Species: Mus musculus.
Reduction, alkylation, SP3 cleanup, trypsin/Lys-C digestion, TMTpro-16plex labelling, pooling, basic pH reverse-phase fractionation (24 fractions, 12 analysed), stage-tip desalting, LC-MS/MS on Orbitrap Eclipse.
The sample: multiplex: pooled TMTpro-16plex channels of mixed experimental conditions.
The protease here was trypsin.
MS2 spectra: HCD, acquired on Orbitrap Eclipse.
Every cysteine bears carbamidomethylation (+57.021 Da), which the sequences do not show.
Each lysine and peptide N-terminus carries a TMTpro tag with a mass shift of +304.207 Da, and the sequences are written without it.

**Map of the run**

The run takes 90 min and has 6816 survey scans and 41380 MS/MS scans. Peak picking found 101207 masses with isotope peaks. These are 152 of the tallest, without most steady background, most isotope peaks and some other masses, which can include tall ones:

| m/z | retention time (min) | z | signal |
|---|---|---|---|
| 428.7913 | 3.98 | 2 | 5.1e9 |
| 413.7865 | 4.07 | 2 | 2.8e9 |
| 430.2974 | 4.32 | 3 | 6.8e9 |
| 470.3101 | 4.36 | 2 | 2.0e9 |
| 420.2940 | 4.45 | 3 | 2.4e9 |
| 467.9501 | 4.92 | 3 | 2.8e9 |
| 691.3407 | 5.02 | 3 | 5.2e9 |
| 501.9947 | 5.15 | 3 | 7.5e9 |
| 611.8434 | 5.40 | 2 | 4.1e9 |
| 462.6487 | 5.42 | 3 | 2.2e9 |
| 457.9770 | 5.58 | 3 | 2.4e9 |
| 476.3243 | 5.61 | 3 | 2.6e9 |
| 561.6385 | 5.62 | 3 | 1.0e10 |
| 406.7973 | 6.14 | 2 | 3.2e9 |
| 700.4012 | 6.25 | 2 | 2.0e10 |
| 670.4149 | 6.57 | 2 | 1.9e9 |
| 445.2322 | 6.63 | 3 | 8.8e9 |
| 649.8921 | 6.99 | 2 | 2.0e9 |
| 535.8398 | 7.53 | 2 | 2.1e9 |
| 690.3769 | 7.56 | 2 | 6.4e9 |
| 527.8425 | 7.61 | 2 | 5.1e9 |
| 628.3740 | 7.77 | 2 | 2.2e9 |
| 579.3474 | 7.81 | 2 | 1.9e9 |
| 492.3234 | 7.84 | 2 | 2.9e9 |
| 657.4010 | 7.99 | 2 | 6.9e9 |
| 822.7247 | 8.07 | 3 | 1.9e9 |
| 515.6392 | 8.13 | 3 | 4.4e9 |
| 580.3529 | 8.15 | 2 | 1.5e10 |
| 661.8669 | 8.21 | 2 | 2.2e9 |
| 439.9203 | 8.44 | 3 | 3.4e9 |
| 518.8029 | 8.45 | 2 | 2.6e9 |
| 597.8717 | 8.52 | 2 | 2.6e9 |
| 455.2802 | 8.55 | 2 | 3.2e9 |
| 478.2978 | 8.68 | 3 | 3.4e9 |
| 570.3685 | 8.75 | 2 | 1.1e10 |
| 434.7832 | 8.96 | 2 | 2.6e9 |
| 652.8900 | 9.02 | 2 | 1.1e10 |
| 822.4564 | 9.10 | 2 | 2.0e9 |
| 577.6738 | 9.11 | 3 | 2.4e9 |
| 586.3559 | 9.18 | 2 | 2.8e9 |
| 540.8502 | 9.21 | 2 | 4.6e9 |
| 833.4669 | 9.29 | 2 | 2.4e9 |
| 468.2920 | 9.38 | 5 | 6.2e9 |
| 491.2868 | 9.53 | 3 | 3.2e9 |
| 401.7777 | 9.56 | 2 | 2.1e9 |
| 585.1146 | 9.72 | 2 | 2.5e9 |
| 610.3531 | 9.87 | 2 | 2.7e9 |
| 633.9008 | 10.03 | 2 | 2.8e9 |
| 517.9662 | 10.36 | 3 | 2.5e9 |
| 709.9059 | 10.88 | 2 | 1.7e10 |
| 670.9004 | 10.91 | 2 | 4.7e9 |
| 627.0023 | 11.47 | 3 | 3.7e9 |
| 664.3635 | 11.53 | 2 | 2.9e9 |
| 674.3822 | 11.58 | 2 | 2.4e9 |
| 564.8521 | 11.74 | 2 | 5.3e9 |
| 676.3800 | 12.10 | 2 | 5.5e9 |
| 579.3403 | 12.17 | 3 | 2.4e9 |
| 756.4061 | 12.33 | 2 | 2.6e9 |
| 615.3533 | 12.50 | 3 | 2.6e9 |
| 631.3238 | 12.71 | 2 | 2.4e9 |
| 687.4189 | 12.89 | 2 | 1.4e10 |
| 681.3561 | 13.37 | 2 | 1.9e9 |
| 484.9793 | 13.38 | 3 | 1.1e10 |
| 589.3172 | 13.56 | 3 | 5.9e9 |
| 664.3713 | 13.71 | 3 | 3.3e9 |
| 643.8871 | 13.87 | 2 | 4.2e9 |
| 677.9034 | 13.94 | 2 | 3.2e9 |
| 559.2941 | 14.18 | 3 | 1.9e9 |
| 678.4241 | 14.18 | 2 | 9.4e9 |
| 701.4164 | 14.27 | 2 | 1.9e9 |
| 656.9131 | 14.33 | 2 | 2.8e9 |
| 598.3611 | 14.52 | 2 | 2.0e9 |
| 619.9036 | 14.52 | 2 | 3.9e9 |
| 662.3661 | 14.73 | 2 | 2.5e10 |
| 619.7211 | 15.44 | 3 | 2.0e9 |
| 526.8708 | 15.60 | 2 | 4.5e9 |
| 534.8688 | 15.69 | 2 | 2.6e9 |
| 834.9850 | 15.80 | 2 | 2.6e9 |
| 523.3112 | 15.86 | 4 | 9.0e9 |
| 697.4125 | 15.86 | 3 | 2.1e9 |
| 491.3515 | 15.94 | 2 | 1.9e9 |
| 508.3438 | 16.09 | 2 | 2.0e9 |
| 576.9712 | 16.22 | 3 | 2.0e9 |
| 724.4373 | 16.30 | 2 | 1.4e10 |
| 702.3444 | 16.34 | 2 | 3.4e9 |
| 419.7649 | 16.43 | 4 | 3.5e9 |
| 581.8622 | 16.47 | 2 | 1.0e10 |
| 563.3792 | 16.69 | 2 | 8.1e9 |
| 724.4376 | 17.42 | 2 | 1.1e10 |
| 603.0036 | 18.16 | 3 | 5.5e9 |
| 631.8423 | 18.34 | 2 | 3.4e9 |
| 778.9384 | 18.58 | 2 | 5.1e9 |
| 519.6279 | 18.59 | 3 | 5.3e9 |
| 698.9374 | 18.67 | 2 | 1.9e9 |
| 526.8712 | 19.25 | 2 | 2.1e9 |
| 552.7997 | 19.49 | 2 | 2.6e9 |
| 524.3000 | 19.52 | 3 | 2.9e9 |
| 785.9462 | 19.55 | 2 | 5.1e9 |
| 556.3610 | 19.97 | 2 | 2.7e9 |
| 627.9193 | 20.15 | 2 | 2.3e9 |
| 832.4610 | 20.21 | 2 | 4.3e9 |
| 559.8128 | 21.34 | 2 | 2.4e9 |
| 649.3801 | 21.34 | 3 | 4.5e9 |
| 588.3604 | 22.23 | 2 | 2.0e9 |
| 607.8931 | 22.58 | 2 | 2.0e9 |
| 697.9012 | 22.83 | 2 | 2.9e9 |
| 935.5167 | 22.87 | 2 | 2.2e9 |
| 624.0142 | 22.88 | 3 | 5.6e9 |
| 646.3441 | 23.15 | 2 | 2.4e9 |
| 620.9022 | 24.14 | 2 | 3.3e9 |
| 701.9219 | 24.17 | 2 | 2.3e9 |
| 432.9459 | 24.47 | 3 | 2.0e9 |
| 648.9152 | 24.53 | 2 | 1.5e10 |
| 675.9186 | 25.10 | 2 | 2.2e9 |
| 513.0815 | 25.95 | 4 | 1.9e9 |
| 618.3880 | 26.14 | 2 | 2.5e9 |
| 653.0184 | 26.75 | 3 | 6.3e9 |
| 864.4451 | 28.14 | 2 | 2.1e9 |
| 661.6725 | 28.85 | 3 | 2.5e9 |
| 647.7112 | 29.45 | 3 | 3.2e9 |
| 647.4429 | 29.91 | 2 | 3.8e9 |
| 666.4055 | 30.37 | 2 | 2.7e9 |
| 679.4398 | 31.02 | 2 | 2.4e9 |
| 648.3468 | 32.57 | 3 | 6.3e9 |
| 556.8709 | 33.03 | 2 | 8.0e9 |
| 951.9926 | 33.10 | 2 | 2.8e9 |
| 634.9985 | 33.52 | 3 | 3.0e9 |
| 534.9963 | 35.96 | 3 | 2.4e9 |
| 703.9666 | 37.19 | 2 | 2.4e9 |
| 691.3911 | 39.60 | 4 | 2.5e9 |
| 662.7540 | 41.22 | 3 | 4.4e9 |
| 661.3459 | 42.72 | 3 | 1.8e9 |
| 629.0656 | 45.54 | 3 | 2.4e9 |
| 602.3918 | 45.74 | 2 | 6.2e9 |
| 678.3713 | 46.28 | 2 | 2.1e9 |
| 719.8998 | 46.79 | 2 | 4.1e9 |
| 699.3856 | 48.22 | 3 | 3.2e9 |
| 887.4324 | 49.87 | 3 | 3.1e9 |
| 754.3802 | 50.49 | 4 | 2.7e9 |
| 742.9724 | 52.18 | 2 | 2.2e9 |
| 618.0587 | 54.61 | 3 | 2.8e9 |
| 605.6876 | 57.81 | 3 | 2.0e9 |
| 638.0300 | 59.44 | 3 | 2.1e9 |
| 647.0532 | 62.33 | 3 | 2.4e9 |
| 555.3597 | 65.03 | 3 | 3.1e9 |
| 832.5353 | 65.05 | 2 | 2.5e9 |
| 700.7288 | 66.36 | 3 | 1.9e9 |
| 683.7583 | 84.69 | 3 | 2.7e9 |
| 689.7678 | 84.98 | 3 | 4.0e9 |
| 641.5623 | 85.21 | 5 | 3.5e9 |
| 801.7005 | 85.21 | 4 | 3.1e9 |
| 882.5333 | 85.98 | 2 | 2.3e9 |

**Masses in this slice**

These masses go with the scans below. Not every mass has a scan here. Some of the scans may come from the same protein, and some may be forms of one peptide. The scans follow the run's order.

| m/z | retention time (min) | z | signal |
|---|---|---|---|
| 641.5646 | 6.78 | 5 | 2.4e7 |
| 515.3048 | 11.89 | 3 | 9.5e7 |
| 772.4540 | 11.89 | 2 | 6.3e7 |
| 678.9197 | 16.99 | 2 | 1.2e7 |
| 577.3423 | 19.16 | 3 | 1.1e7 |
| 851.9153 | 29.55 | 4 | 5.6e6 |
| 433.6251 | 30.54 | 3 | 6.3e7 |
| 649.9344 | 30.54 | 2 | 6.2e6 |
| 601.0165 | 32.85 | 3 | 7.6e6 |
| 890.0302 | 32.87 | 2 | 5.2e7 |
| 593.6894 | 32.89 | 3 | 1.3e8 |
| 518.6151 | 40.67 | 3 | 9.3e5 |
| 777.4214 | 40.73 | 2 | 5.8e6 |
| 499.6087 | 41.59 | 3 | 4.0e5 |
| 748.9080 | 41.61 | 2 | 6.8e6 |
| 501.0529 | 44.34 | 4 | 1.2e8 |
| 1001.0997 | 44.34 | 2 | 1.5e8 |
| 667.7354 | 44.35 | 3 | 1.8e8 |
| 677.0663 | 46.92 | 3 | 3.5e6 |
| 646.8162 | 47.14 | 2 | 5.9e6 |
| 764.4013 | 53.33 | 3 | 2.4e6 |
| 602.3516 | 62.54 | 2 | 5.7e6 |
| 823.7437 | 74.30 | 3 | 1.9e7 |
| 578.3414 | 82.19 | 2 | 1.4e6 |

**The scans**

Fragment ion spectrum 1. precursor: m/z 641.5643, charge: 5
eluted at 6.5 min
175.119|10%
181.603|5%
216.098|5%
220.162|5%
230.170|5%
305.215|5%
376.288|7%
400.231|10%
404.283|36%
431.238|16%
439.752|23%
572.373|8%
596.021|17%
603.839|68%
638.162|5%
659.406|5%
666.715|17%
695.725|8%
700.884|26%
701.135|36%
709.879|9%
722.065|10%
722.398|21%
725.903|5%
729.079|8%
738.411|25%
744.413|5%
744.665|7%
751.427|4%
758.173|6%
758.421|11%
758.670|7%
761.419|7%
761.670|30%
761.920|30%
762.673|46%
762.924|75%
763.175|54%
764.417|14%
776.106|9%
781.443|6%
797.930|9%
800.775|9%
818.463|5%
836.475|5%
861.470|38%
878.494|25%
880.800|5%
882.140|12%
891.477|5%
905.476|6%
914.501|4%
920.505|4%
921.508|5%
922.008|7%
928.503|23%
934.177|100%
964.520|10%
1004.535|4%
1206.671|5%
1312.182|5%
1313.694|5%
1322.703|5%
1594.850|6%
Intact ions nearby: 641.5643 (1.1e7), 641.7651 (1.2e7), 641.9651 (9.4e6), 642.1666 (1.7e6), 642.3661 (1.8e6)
Ion assignments:
y1	175.119
internal-SQ	216.098
tag ion	305.215
a1	376.288
y3	400.231
b1	404.283
y7-17^2+	431.238
y7^2+	439.752
b3	572.373
b11^3+	596.021
y10^2+	603.839
precursor-17^5+	638.162
b4	659.406
b13^3+	666.715
b14^3+	695.725
y12^2+	709.879
y16^3+	722.065
y16^3+ iso1	722.398
b15^3+	738.411
y6-17	764.417
b16^3+	776.106
y6	781.443
y7-17	861.470
y7	878.494
y22^3+	934.177
y10	1206.671
Matches:
#1 VPASQPRPESKPDSQIPPQRPQR (very strong)

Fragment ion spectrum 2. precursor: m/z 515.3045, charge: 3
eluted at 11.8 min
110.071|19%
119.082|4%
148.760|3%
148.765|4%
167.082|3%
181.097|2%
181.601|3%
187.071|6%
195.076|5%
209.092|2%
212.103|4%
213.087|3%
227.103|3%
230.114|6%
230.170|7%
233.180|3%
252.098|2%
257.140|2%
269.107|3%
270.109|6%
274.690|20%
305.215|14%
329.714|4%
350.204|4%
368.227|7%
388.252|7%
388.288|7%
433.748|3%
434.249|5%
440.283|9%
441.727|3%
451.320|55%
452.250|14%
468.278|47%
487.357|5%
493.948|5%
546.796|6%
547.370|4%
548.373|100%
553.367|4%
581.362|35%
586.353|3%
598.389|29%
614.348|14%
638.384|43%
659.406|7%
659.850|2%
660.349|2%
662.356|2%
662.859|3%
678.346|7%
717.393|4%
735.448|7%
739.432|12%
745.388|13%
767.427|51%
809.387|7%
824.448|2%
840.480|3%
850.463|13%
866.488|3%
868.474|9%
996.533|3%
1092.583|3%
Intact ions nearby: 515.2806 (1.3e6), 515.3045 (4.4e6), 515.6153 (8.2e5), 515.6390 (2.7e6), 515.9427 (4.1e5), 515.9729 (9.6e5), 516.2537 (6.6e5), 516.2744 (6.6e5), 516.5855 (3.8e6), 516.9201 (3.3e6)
Ion assignments:
internal-GE	187.071
internal-TQ-18	212.103
internal-TQ	230.114
y2^2+	274.690
tag ion	305.215
a1	440.283
y1	451.320
b1	468.278
y2	548.373
a2	553.367
b2	581.362
b3	638.384
y3-17	659.406
a4	739.432
b4	767.427
a5	840.480
b5-18	850.463
b5	868.474
b6	996.533
Matches:
#1 YLGETQPK (very strong)

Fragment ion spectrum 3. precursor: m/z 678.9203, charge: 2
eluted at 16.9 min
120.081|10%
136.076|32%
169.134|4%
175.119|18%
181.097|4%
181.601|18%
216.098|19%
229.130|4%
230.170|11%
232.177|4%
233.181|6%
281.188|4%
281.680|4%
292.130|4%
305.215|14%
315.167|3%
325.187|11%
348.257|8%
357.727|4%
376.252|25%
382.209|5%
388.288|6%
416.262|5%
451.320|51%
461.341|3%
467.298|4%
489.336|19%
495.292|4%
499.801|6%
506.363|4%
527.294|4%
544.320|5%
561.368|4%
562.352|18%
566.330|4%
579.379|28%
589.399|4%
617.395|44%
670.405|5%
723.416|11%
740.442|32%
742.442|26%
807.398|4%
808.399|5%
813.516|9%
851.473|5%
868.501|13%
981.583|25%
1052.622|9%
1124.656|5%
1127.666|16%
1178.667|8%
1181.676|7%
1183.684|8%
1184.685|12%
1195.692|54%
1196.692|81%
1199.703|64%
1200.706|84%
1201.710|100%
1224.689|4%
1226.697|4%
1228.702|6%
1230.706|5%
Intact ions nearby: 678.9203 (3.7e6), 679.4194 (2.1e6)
Ion assignments:
y1	175.119
y2-17	229.130
tag ion	305.215
internal-QPV	325.187
a1	348.257
b1	376.252
internal-PVQG	382.209
y4	416.262
a2	461.341
b2	489.336
internal-PVQGL	495.292
y5-17	527.294
y5	544.320
internal-PVQGLA	566.330
a3	589.399
b3	617.395
precursor-17^2+	670.405
y7-17	723.416
y7	740.442
b5	813.516
y8-17	851.473
y8	868.501
y9	981.583
Matches:
#1 ALQPVQGLAR (very strong)

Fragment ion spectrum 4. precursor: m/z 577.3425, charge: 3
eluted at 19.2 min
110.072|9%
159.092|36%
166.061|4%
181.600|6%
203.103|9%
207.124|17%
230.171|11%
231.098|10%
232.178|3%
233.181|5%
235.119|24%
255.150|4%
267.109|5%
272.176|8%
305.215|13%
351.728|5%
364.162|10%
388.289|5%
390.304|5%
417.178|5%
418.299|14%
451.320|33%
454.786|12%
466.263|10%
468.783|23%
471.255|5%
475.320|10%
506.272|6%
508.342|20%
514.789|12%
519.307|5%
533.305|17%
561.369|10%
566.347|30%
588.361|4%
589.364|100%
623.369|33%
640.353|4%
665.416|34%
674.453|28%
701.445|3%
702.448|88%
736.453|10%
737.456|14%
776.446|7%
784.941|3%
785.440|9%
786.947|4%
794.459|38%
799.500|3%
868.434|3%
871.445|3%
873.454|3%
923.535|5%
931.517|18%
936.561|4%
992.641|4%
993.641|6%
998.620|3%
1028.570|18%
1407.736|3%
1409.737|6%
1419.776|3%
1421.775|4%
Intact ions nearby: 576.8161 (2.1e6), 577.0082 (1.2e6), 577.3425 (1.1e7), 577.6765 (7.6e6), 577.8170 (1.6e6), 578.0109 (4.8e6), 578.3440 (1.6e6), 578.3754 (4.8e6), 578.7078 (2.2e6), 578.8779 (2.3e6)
Ion assignments:
imm. H	110.072
internal-PH-28	207.124
internal-PH	235.119
internal-HE	267.109
tag ion	305.215
internal-PHE	364.162
a1	390.304
b1	418.299
y1	451.320
y5^2+	466.263
b6^2+	468.783
b2	475.320
y6-17^2+	506.272
y6^2+	514.789
b7^2+	533.305
a3	561.369
y2	566.347
b3	589.364
b9^2+	640.353
y3	665.416
a4	674.453
b4	702.448
y4-18	776.446
y4	794.459
b5	799.500
y5	931.517
b6	936.561
y6	1028.570
Matches:
#1 IGNLPHEVDK (very strong)

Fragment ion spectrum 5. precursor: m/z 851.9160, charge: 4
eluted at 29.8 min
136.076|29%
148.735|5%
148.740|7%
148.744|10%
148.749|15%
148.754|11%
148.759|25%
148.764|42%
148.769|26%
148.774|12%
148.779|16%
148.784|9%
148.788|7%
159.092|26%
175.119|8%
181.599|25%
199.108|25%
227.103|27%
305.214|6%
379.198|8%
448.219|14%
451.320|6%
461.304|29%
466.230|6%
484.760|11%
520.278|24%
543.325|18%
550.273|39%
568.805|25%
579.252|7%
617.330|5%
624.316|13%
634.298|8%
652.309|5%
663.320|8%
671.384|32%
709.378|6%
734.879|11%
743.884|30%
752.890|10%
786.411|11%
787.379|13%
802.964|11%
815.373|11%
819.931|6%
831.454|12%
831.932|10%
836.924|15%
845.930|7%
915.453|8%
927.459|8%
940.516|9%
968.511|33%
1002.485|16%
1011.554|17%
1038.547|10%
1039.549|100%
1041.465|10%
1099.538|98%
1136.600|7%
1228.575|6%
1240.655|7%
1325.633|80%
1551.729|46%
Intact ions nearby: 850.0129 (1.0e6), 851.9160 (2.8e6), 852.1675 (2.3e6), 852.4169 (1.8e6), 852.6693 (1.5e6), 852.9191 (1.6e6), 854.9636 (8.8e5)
Ion assignments:
imm. Y	136.076
imm. W	159.092
y1	175.119
internal-PE-28	199.108
internal-PE	227.103
tag ion	305.214
internal-PPPS	379.198
b2	461.304
internal-PPPSS	466.230
b7^2+	484.760
b8^2+	520.278
y5	543.325
y10^2+	550.273
b9^2+	568.805
internal-PGSEHA	579.252
b10^2+	617.330
internal-PPPSSW	652.309
y12^2+	663.320
y6	671.384
b12^2+	709.378
b13-18^2+	743.884
b13^2+	752.890
y7	786.411
b6	831.454
b14-18^2+	836.924
b14^2+	845.930
y8	915.453
b15^2+	927.459
a7	940.516
b7	968.511
y9	1002.485
a8	1011.554
b8	1039.549
y10	1099.538
b9	1136.600
y11	1228.575
y12	1325.633
y14	1551.729
Matches:
#1 GVPGSEHAPPPSSWYPEPEPSEDQPSALR (very strong)

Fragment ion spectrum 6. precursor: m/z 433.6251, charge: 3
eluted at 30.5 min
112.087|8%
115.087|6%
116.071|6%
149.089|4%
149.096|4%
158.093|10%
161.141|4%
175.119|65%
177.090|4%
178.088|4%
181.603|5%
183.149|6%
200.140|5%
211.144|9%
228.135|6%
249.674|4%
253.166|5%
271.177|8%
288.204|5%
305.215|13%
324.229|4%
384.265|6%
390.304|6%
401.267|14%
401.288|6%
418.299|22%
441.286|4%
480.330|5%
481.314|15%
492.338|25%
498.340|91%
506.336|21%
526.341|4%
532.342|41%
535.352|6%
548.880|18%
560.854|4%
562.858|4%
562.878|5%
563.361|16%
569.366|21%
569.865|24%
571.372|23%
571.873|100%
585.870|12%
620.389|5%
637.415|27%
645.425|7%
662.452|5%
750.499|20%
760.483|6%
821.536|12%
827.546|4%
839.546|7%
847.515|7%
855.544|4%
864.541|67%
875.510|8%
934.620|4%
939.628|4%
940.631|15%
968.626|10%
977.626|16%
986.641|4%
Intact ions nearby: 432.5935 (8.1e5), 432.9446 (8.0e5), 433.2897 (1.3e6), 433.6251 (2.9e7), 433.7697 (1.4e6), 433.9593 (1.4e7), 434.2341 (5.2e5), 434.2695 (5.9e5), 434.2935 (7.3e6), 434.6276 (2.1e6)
Ion assignments:
imm. R-17	112.087
y1-17	158.093
y1	175.119
internal-PL-28	183.149
internal-NI-28	200.140
internal-PL	211.144
internal-NI	228.135
y4^2+	249.674
y2-17	271.177
y2	288.204
tag ion	305.215
internal-PLL	324.229
y6^2+	384.265
a1	390.304
b4^2+	401.267
y3	401.288
b1	418.299
y7^2+	441.286
y4-18	480.330
y4-17	481.314
y4	498.340
b6^2+	506.336
b2	532.342
b7^2+	562.878
y5-17	637.415
b3	645.425
y6-17	750.499
y7-17	864.541
Matches:
#1 LNIRPLLR (very strong)

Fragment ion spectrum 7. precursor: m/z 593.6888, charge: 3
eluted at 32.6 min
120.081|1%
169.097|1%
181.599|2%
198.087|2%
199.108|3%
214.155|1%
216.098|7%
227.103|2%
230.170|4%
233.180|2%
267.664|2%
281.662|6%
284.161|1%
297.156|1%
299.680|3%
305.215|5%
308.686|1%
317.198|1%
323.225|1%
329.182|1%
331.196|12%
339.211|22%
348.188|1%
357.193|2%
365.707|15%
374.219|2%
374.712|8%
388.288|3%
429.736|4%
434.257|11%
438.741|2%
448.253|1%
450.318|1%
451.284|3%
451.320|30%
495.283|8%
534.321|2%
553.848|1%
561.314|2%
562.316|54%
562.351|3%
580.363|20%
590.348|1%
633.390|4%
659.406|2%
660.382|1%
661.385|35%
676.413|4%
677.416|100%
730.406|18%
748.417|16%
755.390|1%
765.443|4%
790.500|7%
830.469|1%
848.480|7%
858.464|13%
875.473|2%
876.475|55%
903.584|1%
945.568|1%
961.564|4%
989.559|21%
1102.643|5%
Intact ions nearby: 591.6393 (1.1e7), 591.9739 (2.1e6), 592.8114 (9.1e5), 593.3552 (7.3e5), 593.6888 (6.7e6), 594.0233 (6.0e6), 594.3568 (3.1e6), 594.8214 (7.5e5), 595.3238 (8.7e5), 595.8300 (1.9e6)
Ion assignments:
internal-SQ-18	198.087
internal-PE-28	199.108
internal-SQ	216.098
internal-PE	227.103
tag ion	305.215
internal-SQL	329.182
y3^2+	339.211
b1	434.257
y1	451.320
a2	534.321
b2	562.316
y2-18	562.351
y2	580.363
a3	633.390
y3-18	659.406
b3	661.385
y3	677.416
b4-18	730.406
b4	748.417
y4	790.500
a5	848.480
b5-18	858.464
b5	876.475
y5	903.584
a6	961.564
b6	989.559
b7	1102.643
Matches:
#1 EQVSQLLPEK (very strong)

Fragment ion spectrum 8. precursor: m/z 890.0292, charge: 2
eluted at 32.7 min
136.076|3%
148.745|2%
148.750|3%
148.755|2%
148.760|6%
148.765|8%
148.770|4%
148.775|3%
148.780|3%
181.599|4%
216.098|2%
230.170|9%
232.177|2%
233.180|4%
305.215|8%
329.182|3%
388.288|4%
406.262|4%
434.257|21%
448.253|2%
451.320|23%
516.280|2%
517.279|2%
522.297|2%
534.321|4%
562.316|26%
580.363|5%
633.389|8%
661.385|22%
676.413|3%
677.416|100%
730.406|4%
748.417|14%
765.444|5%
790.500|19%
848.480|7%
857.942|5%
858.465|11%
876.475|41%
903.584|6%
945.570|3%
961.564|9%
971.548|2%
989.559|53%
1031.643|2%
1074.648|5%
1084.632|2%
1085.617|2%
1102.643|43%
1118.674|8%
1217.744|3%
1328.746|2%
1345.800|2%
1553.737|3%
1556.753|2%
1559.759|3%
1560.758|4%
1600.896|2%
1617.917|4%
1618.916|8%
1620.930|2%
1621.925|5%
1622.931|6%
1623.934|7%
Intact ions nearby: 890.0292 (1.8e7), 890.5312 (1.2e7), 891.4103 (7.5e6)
Same neutral mass as scan 7, in a different charge state and at about the same time. The peaks in common include scan 7's b5, b6, b7, y1, y2, y3, y4 and y5.
Ion assignments:
internal-SQ	216.098
tag ion	305.215
internal-SQL	329.182
a1	406.262
b1	434.257
y1	451.320
a2	534.321
b2	562.316
y2	580.363
a3	633.389
b3	661.385
y3	677.416
b4-18	730.406
b4	748.417
y4	790.500
a5	848.480
b5-18	858.465
b5	876.475
y5	903.584
a6	961.564
b6-18	971.548
b6	989.559
y6	1031.643
a7	1074.648
b7-18	1084.632
b7-17	1085.617
b7	1102.643
y7	1118.674
y8	1217.744
b9	1328.746
y9	1345.800
Matches:
#1 EQVSQLLPEK (very strong)

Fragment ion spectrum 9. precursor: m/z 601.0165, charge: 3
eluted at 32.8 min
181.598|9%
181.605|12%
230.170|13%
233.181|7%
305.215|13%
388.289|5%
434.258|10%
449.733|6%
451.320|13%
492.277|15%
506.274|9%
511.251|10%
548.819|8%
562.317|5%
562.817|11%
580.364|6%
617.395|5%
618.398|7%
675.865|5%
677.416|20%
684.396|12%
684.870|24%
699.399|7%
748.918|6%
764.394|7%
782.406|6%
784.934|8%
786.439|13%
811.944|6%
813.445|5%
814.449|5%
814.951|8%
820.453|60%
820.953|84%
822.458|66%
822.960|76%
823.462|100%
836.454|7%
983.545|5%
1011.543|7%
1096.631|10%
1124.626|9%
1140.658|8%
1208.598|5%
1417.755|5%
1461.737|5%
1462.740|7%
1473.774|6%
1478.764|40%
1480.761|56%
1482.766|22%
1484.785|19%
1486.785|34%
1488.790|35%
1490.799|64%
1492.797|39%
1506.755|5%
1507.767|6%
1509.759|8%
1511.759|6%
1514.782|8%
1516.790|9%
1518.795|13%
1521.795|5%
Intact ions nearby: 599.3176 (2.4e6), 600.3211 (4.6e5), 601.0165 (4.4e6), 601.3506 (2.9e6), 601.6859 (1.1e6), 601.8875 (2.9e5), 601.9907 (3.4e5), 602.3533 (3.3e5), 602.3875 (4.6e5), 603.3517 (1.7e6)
Ion assignments: no assignments
Matches: no confident match

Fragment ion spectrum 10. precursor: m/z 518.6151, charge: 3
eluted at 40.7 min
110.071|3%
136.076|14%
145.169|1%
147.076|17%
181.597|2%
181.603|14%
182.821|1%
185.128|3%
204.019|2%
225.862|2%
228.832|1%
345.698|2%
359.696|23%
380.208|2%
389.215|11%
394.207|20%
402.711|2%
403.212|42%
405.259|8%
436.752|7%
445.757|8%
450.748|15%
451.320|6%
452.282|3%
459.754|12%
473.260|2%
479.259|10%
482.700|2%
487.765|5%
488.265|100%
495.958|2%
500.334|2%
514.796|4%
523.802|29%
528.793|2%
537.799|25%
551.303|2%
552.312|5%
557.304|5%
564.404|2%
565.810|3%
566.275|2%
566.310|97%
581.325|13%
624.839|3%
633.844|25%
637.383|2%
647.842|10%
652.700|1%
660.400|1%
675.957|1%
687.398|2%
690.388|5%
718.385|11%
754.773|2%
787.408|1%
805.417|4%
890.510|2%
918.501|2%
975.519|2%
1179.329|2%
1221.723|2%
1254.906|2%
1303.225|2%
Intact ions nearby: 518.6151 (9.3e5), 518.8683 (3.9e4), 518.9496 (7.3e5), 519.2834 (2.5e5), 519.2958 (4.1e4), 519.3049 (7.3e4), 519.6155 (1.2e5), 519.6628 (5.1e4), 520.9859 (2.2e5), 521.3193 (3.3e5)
Ion assignments:
imm. H	110.071
imm. Y	136.076
y2	147.076
internal-LA	185.128
b3^2+	359.696
b4-18^2+	394.207
b4^2+	403.212
b5-18^2+	450.748
b1	452.282
b5^2+	459.754
b6-18^2+	479.259
b6^2+	488.265
b7-18^2+	528.793
b7^2+	537.799
b8-18^2+	557.304
b8^2+	566.310
b2	581.325
b9^2+	647.842
a3	690.388
b3	718.385
b4-18	787.408
b4	805.417
a5	890.510
b5	918.501
b6	975.519
Matches:
#1 FEHSLGVGYLAG (very strong)

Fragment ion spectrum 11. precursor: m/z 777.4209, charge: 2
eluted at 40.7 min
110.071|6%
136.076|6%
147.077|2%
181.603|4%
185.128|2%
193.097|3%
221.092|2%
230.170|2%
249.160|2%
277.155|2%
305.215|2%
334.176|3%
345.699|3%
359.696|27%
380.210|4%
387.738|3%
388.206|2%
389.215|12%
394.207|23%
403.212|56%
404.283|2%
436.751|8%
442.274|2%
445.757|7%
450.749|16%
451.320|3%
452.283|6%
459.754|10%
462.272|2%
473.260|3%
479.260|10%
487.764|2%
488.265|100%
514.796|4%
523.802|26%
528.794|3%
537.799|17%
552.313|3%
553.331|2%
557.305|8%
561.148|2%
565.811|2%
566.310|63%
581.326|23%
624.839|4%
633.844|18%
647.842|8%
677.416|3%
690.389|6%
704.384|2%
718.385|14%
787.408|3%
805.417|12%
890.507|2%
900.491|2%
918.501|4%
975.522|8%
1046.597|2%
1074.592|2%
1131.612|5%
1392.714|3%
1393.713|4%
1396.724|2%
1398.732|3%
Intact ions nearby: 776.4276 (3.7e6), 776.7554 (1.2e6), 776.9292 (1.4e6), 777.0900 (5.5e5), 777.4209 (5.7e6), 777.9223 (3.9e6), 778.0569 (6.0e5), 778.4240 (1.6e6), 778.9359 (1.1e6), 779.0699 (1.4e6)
The same neutral mass as scan 10, in a different charge state and at about the same time. Recurring here: scan 10's b4, b5, b6, b6^2+, b7^2+, b8^2+, b9^2+ and y2.
Ion assignments:
imm. H	110.071
imm. Y	136.076
y2	147.077
internal-LA	185.128
internal-GY-28	193.097
internal-GY	221.092
internal-YL-28	249.160
internal-YL	277.155
tag ion	305.215
internal-GYL	334.176
b1	452.283
b6-18^2+	479.260
b6^2+	488.265
b7-18^2+	528.794
b7^2+	537.799
a2	553.331
b8-18^2+	557.305
b8^2+	566.310
b2	581.326
b9^2+	647.842
a3	690.389
b10^2+	704.384
b3	718.385
b4-18	787.408
b4	805.417
a5	890.507
b5-18	900.491
b5	918.501
b6	975.522
a7	1046.597
b7	1074.592
b8	1131.612
Matches:
#1 FEHSLGVGYLAG (very strong)

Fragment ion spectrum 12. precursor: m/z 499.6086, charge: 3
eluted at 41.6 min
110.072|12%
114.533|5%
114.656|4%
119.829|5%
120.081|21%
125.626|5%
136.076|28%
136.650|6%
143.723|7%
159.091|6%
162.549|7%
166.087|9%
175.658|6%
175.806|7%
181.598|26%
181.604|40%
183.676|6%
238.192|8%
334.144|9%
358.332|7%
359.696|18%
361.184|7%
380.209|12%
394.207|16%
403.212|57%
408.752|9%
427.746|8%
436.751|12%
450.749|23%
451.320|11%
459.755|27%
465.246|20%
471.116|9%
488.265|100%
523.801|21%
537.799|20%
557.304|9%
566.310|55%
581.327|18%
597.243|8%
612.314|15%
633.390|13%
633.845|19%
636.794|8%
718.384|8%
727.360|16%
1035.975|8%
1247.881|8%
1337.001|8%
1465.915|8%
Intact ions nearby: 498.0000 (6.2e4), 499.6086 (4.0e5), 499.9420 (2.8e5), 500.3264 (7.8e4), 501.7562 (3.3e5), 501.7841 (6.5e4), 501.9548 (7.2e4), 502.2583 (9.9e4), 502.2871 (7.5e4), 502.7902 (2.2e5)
Relative to scan 10, the neutral mass is about 57.02 Da lighter. The peaks in common include scan 10's b2, b3, b3^2+, b4^2+, b5^2+, b6^2+, b7^2+ and b8^2+.
Ion assignments:
imm. H	110.072
imm. F	120.081
imm. Y	136.076
b3^2+	359.696
b4-18^2+	394.207
b4^2+	403.212
b5-18^2+	450.749
b5^2+	459.755
b6^2+	488.265
b7^2+	537.799
b8-18^2+	557.304
b8^2+	566.310
b2	581.327
b3	718.384
Matches:
#1 FEHSLGVGYLA (very strong)

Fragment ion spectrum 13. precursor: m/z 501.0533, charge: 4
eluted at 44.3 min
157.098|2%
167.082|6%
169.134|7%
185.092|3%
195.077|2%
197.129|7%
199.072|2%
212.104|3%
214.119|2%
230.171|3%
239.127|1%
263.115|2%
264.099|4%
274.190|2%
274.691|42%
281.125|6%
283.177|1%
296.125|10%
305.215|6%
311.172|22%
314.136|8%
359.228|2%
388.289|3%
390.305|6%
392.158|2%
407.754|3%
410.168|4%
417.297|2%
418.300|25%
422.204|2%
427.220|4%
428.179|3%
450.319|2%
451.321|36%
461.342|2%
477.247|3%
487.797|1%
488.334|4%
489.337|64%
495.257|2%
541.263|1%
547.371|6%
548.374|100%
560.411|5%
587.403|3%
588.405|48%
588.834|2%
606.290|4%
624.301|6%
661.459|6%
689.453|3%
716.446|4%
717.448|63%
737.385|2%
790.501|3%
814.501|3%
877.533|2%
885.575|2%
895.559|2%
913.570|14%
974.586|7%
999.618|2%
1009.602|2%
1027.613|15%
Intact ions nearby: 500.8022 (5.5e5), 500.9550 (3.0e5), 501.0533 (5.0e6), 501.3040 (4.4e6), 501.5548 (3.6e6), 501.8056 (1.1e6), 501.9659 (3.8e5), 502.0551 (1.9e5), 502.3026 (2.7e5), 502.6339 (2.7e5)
Ion assignments:
internal-PS-28	157.098
internal-PS-18	167.082
internal-PV-28	169.134
internal-PS	185.092
internal-PV	197.129
internal-NP	212.104
internal-VN	214.119
y2^2+	274.691
internal-PSE-18	296.125
tag ion	305.215
internal-PVN	311.172
internal-PSE	314.136
a1	390.305
b1	418.300
internal-PSEL	427.220
internal-NPSE	428.179
y1	451.321
a2	461.342
y6^2+	487.797
b2	489.337
internal-PVNPS	495.257
y2	548.374
a3	560.411
b3	588.405
internal-PVNPSE	624.301
y3	661.459
a4	689.453
b4	717.448
y4	790.501
b5	814.501
y5	877.533
a6	885.575
b6-18	895.559
b6	913.570
y6	974.586
a7	999.618
b7-18	1009.602
b7	1027.613
Matches:
#1 IAVEPVNPSELPK (very strong)

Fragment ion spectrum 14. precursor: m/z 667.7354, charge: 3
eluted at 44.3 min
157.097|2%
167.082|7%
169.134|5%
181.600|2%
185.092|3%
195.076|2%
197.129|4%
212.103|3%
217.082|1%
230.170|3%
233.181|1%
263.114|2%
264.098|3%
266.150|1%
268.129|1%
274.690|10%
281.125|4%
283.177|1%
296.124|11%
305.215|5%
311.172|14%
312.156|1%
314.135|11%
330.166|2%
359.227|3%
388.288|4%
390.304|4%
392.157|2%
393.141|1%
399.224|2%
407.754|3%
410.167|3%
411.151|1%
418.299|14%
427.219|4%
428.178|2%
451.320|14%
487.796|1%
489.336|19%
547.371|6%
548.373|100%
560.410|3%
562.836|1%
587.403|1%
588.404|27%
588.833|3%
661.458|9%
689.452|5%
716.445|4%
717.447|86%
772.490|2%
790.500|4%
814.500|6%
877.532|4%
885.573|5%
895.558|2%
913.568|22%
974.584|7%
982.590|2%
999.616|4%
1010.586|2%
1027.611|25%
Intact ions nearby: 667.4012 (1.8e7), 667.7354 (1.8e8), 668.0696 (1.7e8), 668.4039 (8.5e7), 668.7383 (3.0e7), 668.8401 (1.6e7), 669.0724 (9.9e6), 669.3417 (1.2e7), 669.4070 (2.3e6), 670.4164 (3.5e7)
The same neutral mass as scan 13, in a different charge state and at about the same time. The peaks in common include scan 13's y1, y2, y2^2+, y3, y4, y5, y6 and y6^2+.
Ion assignments:
internal-PS-28	157.097
internal-PS-18	167.082
internal-PV-28	169.134
internal-PS	185.092
internal-PV	197.129
internal-NP	212.103
internal-SE	217.082
y2^2+	274.690
internal-PSE-18	296.124
tag ion	305.215
internal-PVN	311.172
internal-SEL-18	312.156
internal-PSE	314.135
internal-SEL	330.166
a1	390.304
b1	418.299
internal-PSEL	427.219
internal-NPSE	428.178
y1	451.320
y6^2+	487.796
b2	489.336
y2	548.373
a3	560.410
b3	588.404
y3	661.458
a4	689.452
b4	717.447
y4-18	772.490
y4	790.500
b5	814.500
y5	877.532
a6	885.573
b6-18	895.558
b6	913.568
y6	974.584
a7	999.616
b7-17	1010.586
b7	1027.611
Matches:
#1 IAVEPVNPSELPK (very strong)

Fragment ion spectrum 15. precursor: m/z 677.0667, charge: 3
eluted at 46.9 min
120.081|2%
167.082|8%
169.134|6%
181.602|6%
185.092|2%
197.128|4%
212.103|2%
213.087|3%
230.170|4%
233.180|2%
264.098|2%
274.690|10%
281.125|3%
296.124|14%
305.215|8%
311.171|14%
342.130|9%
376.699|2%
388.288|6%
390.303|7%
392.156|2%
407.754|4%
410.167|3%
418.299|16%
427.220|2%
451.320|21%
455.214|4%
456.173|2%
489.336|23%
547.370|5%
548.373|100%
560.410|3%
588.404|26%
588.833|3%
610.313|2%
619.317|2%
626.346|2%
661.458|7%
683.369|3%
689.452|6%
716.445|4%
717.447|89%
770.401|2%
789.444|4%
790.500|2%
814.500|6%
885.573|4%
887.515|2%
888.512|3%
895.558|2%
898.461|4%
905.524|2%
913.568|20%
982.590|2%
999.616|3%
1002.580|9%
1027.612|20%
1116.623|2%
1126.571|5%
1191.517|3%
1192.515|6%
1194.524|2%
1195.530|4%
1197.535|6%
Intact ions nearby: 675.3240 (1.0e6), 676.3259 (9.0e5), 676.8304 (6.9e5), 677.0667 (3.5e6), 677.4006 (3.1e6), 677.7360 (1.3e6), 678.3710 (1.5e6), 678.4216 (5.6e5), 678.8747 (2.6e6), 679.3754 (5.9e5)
Against scan 14, this peptide measures about 27.99 Da heavier. Shared peaks include scan 14's b5, b6, b7, y1, y2, y2^2+, y3 and y4. Shifted by that mass: that scan's y5 to 905.524, y6 to 1002.580.
Ion assignments:
internal-PV-28	169.134
internal-PS[Formyl]-28	185.092
internal-PV	197.128
internal-NP	212.103
internal-PS[Formyl]	213.087
y2^2+	274.690
tag ion	305.215
internal-PVN	311.171
internal-PS[Formyl]E	342.130
a1	390.303
b1	418.299
y1	451.320
internal-PS[Formyl]EL	455.214
internal-NPS[Formyl]E	456.173
b2	489.336
y2	548.373
a3	560.410
b3	588.404
y3	661.458
a4	689.452
b4	717.447
y4	790.500
b5	814.500
a6	885.573
y5-18	887.515
b6-18	895.558
y5	905.524
b6	913.568
a7	999.616
y6	1002.580
b7	1027.612
y7	1116.623
Matches:
#1 IAVEPVNPS[Formyl]ELPK (strong)

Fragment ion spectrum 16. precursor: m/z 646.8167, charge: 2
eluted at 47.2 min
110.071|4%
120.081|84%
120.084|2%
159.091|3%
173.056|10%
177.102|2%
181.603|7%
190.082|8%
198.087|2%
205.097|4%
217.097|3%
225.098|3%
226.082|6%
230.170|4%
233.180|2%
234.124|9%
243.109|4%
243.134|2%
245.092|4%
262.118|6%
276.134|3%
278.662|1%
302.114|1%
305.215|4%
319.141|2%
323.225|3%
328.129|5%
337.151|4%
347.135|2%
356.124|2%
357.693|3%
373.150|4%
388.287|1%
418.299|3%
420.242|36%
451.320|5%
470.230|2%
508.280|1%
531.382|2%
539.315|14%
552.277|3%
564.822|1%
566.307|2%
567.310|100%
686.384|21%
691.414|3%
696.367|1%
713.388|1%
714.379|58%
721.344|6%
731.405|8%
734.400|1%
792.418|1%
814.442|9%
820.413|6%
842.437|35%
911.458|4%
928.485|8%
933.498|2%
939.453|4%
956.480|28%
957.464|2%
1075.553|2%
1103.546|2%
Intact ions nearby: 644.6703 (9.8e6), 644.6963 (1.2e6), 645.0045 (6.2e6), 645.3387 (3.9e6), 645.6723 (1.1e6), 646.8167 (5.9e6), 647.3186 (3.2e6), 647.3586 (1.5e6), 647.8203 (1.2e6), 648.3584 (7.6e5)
Ion assignments:
imm. F	120.081
y2-17	173.056
internal-FG-28	177.102
y2	190.082
internal-FG	205.097
internal-NF-28	234.124
internal-QN	243.109
internal-NF	262.118
internal-FQ	276.134
tag ion	305.215
y3-18	319.141
y3	337.151
b1	420.242
a2	539.315
b2	567.310
a3	686.384
b3-18	696.367
b3	714.379
a4	814.442
b4	842.437
a5	928.485
b5-17	939.453
b5	956.480
a6	1075.553
b6	1103.546
Matches:
#1 DFFQNFGN (very strong)

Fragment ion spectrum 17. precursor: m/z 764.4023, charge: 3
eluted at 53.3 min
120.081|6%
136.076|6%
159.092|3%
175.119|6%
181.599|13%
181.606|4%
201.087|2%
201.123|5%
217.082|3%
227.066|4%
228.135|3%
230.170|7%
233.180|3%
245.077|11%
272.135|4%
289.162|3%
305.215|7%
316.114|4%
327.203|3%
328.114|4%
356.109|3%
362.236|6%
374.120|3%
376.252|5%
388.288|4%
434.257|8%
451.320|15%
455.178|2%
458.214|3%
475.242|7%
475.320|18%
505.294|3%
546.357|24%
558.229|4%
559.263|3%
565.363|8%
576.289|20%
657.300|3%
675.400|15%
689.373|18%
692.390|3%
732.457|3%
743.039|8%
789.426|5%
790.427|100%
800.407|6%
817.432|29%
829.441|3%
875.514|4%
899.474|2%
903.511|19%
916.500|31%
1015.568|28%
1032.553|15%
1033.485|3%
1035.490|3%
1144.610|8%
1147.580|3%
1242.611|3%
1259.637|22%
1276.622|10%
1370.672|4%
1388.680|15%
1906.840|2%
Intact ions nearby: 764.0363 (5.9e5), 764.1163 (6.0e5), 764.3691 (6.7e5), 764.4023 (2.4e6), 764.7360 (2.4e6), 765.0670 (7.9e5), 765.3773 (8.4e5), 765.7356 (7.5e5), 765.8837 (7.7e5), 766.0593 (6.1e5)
Ion assignments:
imm. W	159.092
y1	175.119
internal-AE	201.087
internal-ED-28	217.082
internal-ED-18	227.066
internal-VQ	228.135
internal-ED	245.077
y2-17	272.135
y2	289.162
tag ion	305.215
internal-AED	316.114
internal-VVQ	327.203
internal-EN[Deamidated]E-18	356.109
b1	362.236
internal-EN[Deamidated]E	374.120
y3-17	458.214
y3	475.242
b2	475.320
b3	546.357
y4-17	559.263
y4	576.289
b4	675.400
y5	689.373
b5	790.427
y6-17	800.407
y6	817.432
a6	875.514
y7-17	899.474
b6	903.511
y7	916.500
y8	1015.568
b7	1032.553
y9	1144.610
b8	1147.580
y10-17	1242.611
y10	1259.637
b9	1276.622
y11-18	1370.672
y11	1388.680
Matches:
#1 GLAEDIEN[Deamidated]EVVQITWNR (very strong)

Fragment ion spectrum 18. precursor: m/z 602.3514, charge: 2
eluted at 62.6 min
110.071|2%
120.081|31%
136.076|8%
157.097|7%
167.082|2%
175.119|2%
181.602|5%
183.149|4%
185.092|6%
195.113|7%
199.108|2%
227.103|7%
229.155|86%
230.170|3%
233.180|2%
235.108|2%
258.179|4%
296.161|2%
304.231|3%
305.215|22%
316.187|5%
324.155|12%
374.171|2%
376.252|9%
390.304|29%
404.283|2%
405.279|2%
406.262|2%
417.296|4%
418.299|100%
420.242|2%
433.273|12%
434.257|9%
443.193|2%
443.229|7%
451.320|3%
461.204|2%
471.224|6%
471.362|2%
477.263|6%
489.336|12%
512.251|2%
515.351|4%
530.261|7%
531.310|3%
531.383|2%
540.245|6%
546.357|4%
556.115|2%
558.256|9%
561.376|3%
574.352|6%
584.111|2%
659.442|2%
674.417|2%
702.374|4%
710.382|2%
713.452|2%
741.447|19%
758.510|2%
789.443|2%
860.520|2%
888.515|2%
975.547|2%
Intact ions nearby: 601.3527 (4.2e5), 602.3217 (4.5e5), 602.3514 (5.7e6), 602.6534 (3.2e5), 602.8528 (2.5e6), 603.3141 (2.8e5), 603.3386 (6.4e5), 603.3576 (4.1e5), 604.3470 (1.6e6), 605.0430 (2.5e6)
Ion assignments:
imm. F	120.081
internal-SP-28	157.097
internal-SP-18	167.082
internal-SP	185.092
internal-PP	195.113
internal-PE-28	199.108
internal-PE	227.103
y2	229.155
internal-FS	235.108
tag ion	305.215
y3	316.187
internal-PPE	324.155
internal-PEF	374.171
a1	390.304
b1	418.299
internal-PEFS	461.204
internal-PPEF	471.224
b2	515.351
internal-PPEFS	558.256
a4	713.452
b4	741.447
a5	860.520
b5	888.515
b6	975.547
Matches:
#1 LPPEFSPL (strong)

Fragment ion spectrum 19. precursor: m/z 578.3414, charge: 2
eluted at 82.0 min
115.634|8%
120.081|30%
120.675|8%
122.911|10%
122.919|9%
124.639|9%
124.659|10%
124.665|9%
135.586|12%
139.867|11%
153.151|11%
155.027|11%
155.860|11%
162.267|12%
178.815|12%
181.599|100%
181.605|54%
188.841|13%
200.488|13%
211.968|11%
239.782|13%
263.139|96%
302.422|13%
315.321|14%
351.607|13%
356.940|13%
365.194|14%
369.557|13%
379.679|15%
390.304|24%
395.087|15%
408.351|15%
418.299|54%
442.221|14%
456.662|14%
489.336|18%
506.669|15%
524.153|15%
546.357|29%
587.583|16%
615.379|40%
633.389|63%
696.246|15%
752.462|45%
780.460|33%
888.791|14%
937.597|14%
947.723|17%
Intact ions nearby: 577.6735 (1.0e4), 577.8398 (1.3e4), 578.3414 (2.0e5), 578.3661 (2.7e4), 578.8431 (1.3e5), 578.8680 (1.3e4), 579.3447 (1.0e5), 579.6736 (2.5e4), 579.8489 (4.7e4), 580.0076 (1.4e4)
Ion assignments:
imm. F	120.081
y2	263.139
a1	390.304
b1	418.299
b2	489.336
b3	546.357
b4-18	615.379
b4	633.389
a5	752.462
b5	780.460
Matches:
#1 IAGSFLPF (very strong)

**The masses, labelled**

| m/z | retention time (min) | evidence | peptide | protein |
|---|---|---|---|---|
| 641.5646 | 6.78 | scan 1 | VPASQPRPESKPDSQIPPQRPQR | G3bp1 |
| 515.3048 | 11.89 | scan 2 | YLGETQPK | Samhd1 |
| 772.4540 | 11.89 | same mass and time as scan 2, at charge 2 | YLGETQPK | Samhd1 |
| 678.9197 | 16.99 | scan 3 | ALQPVQGLAR | Borcs6 |
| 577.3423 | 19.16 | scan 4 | IGNLPHEVDK | G3bp1 |
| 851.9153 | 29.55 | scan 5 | GVPGSEHAPPPSSWYPEPEPSEDQPSALR | Borcs6 |
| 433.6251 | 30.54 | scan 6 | LNIRPLLR | Eftud2 |
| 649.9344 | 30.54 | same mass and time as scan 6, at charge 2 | LNIRPLLR | Eftud2 |
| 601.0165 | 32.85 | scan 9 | unlabelled | - |
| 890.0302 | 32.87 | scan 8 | EQVSQLLPEK | Samhd1 |
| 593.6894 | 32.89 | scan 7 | EQVSQLLPEK | Samhd1 |
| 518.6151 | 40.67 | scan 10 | FEHSLGVGYLAG | Samhd1 |
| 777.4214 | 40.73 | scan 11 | FEHSLGVGYLAG | Samhd1 |
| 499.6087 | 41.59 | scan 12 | FEHSLGVGYLA | Samhd1 |
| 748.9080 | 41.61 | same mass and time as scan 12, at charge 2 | FEHSLGVGYLA | Samhd1 |
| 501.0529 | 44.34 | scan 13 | IAVEPVNPSELPK | Eftud2 |
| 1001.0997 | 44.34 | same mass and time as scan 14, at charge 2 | IAVEPVNPSELPK | Eftud2 |
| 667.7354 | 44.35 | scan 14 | IAVEPVNPSELPK | Eftud2 |
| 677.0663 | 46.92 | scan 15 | IAVEPVNPS[Formyl]ELPK | Eftud2 |
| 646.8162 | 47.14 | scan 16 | DFFQNFGN | G3bp1 |
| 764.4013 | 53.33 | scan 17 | GLAEDIEN[Deamidated]EVVQITWNR | Eftud2 |
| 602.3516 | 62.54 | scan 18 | LPPEFSPL | FAM120A |
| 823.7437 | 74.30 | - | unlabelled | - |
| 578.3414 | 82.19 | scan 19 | IAGSFLPF | Samhd1 |

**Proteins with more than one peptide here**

- Scans 1, 4 and 16: 3 peptides of Ras GTPase-activating protein-binding protein 1 (G3bp1, P97855). These scans cover residues 275-297, 342-351 and 356-363 of its 465 residues.
- Scans 2, 7, 8, 10, 11, 12 and 19: 5 peptides of Deoxynucleoside triphosphate triphosphohydrolase SAMHD1 (Samhd1, Q60710). These scans cover residues 105-112, 197-208, 499-506 and 577-586 of its 658 residues.
- Scans 3 and 5: 2 peptides of BLOC-1-related complex subunit 6 (Borcs6, Q9D6W8). These scans cover residues 96-124 and 334-343 of its 360 residues.
- Scans 6, 13, 14, 15 and 17: 3 peptides of 116 kDa U5 small nuclear ribonucleoprotein component (Eftud2, O08810). These scans cover residues 409-416, 589-601 and 694-710 of its 971 residues.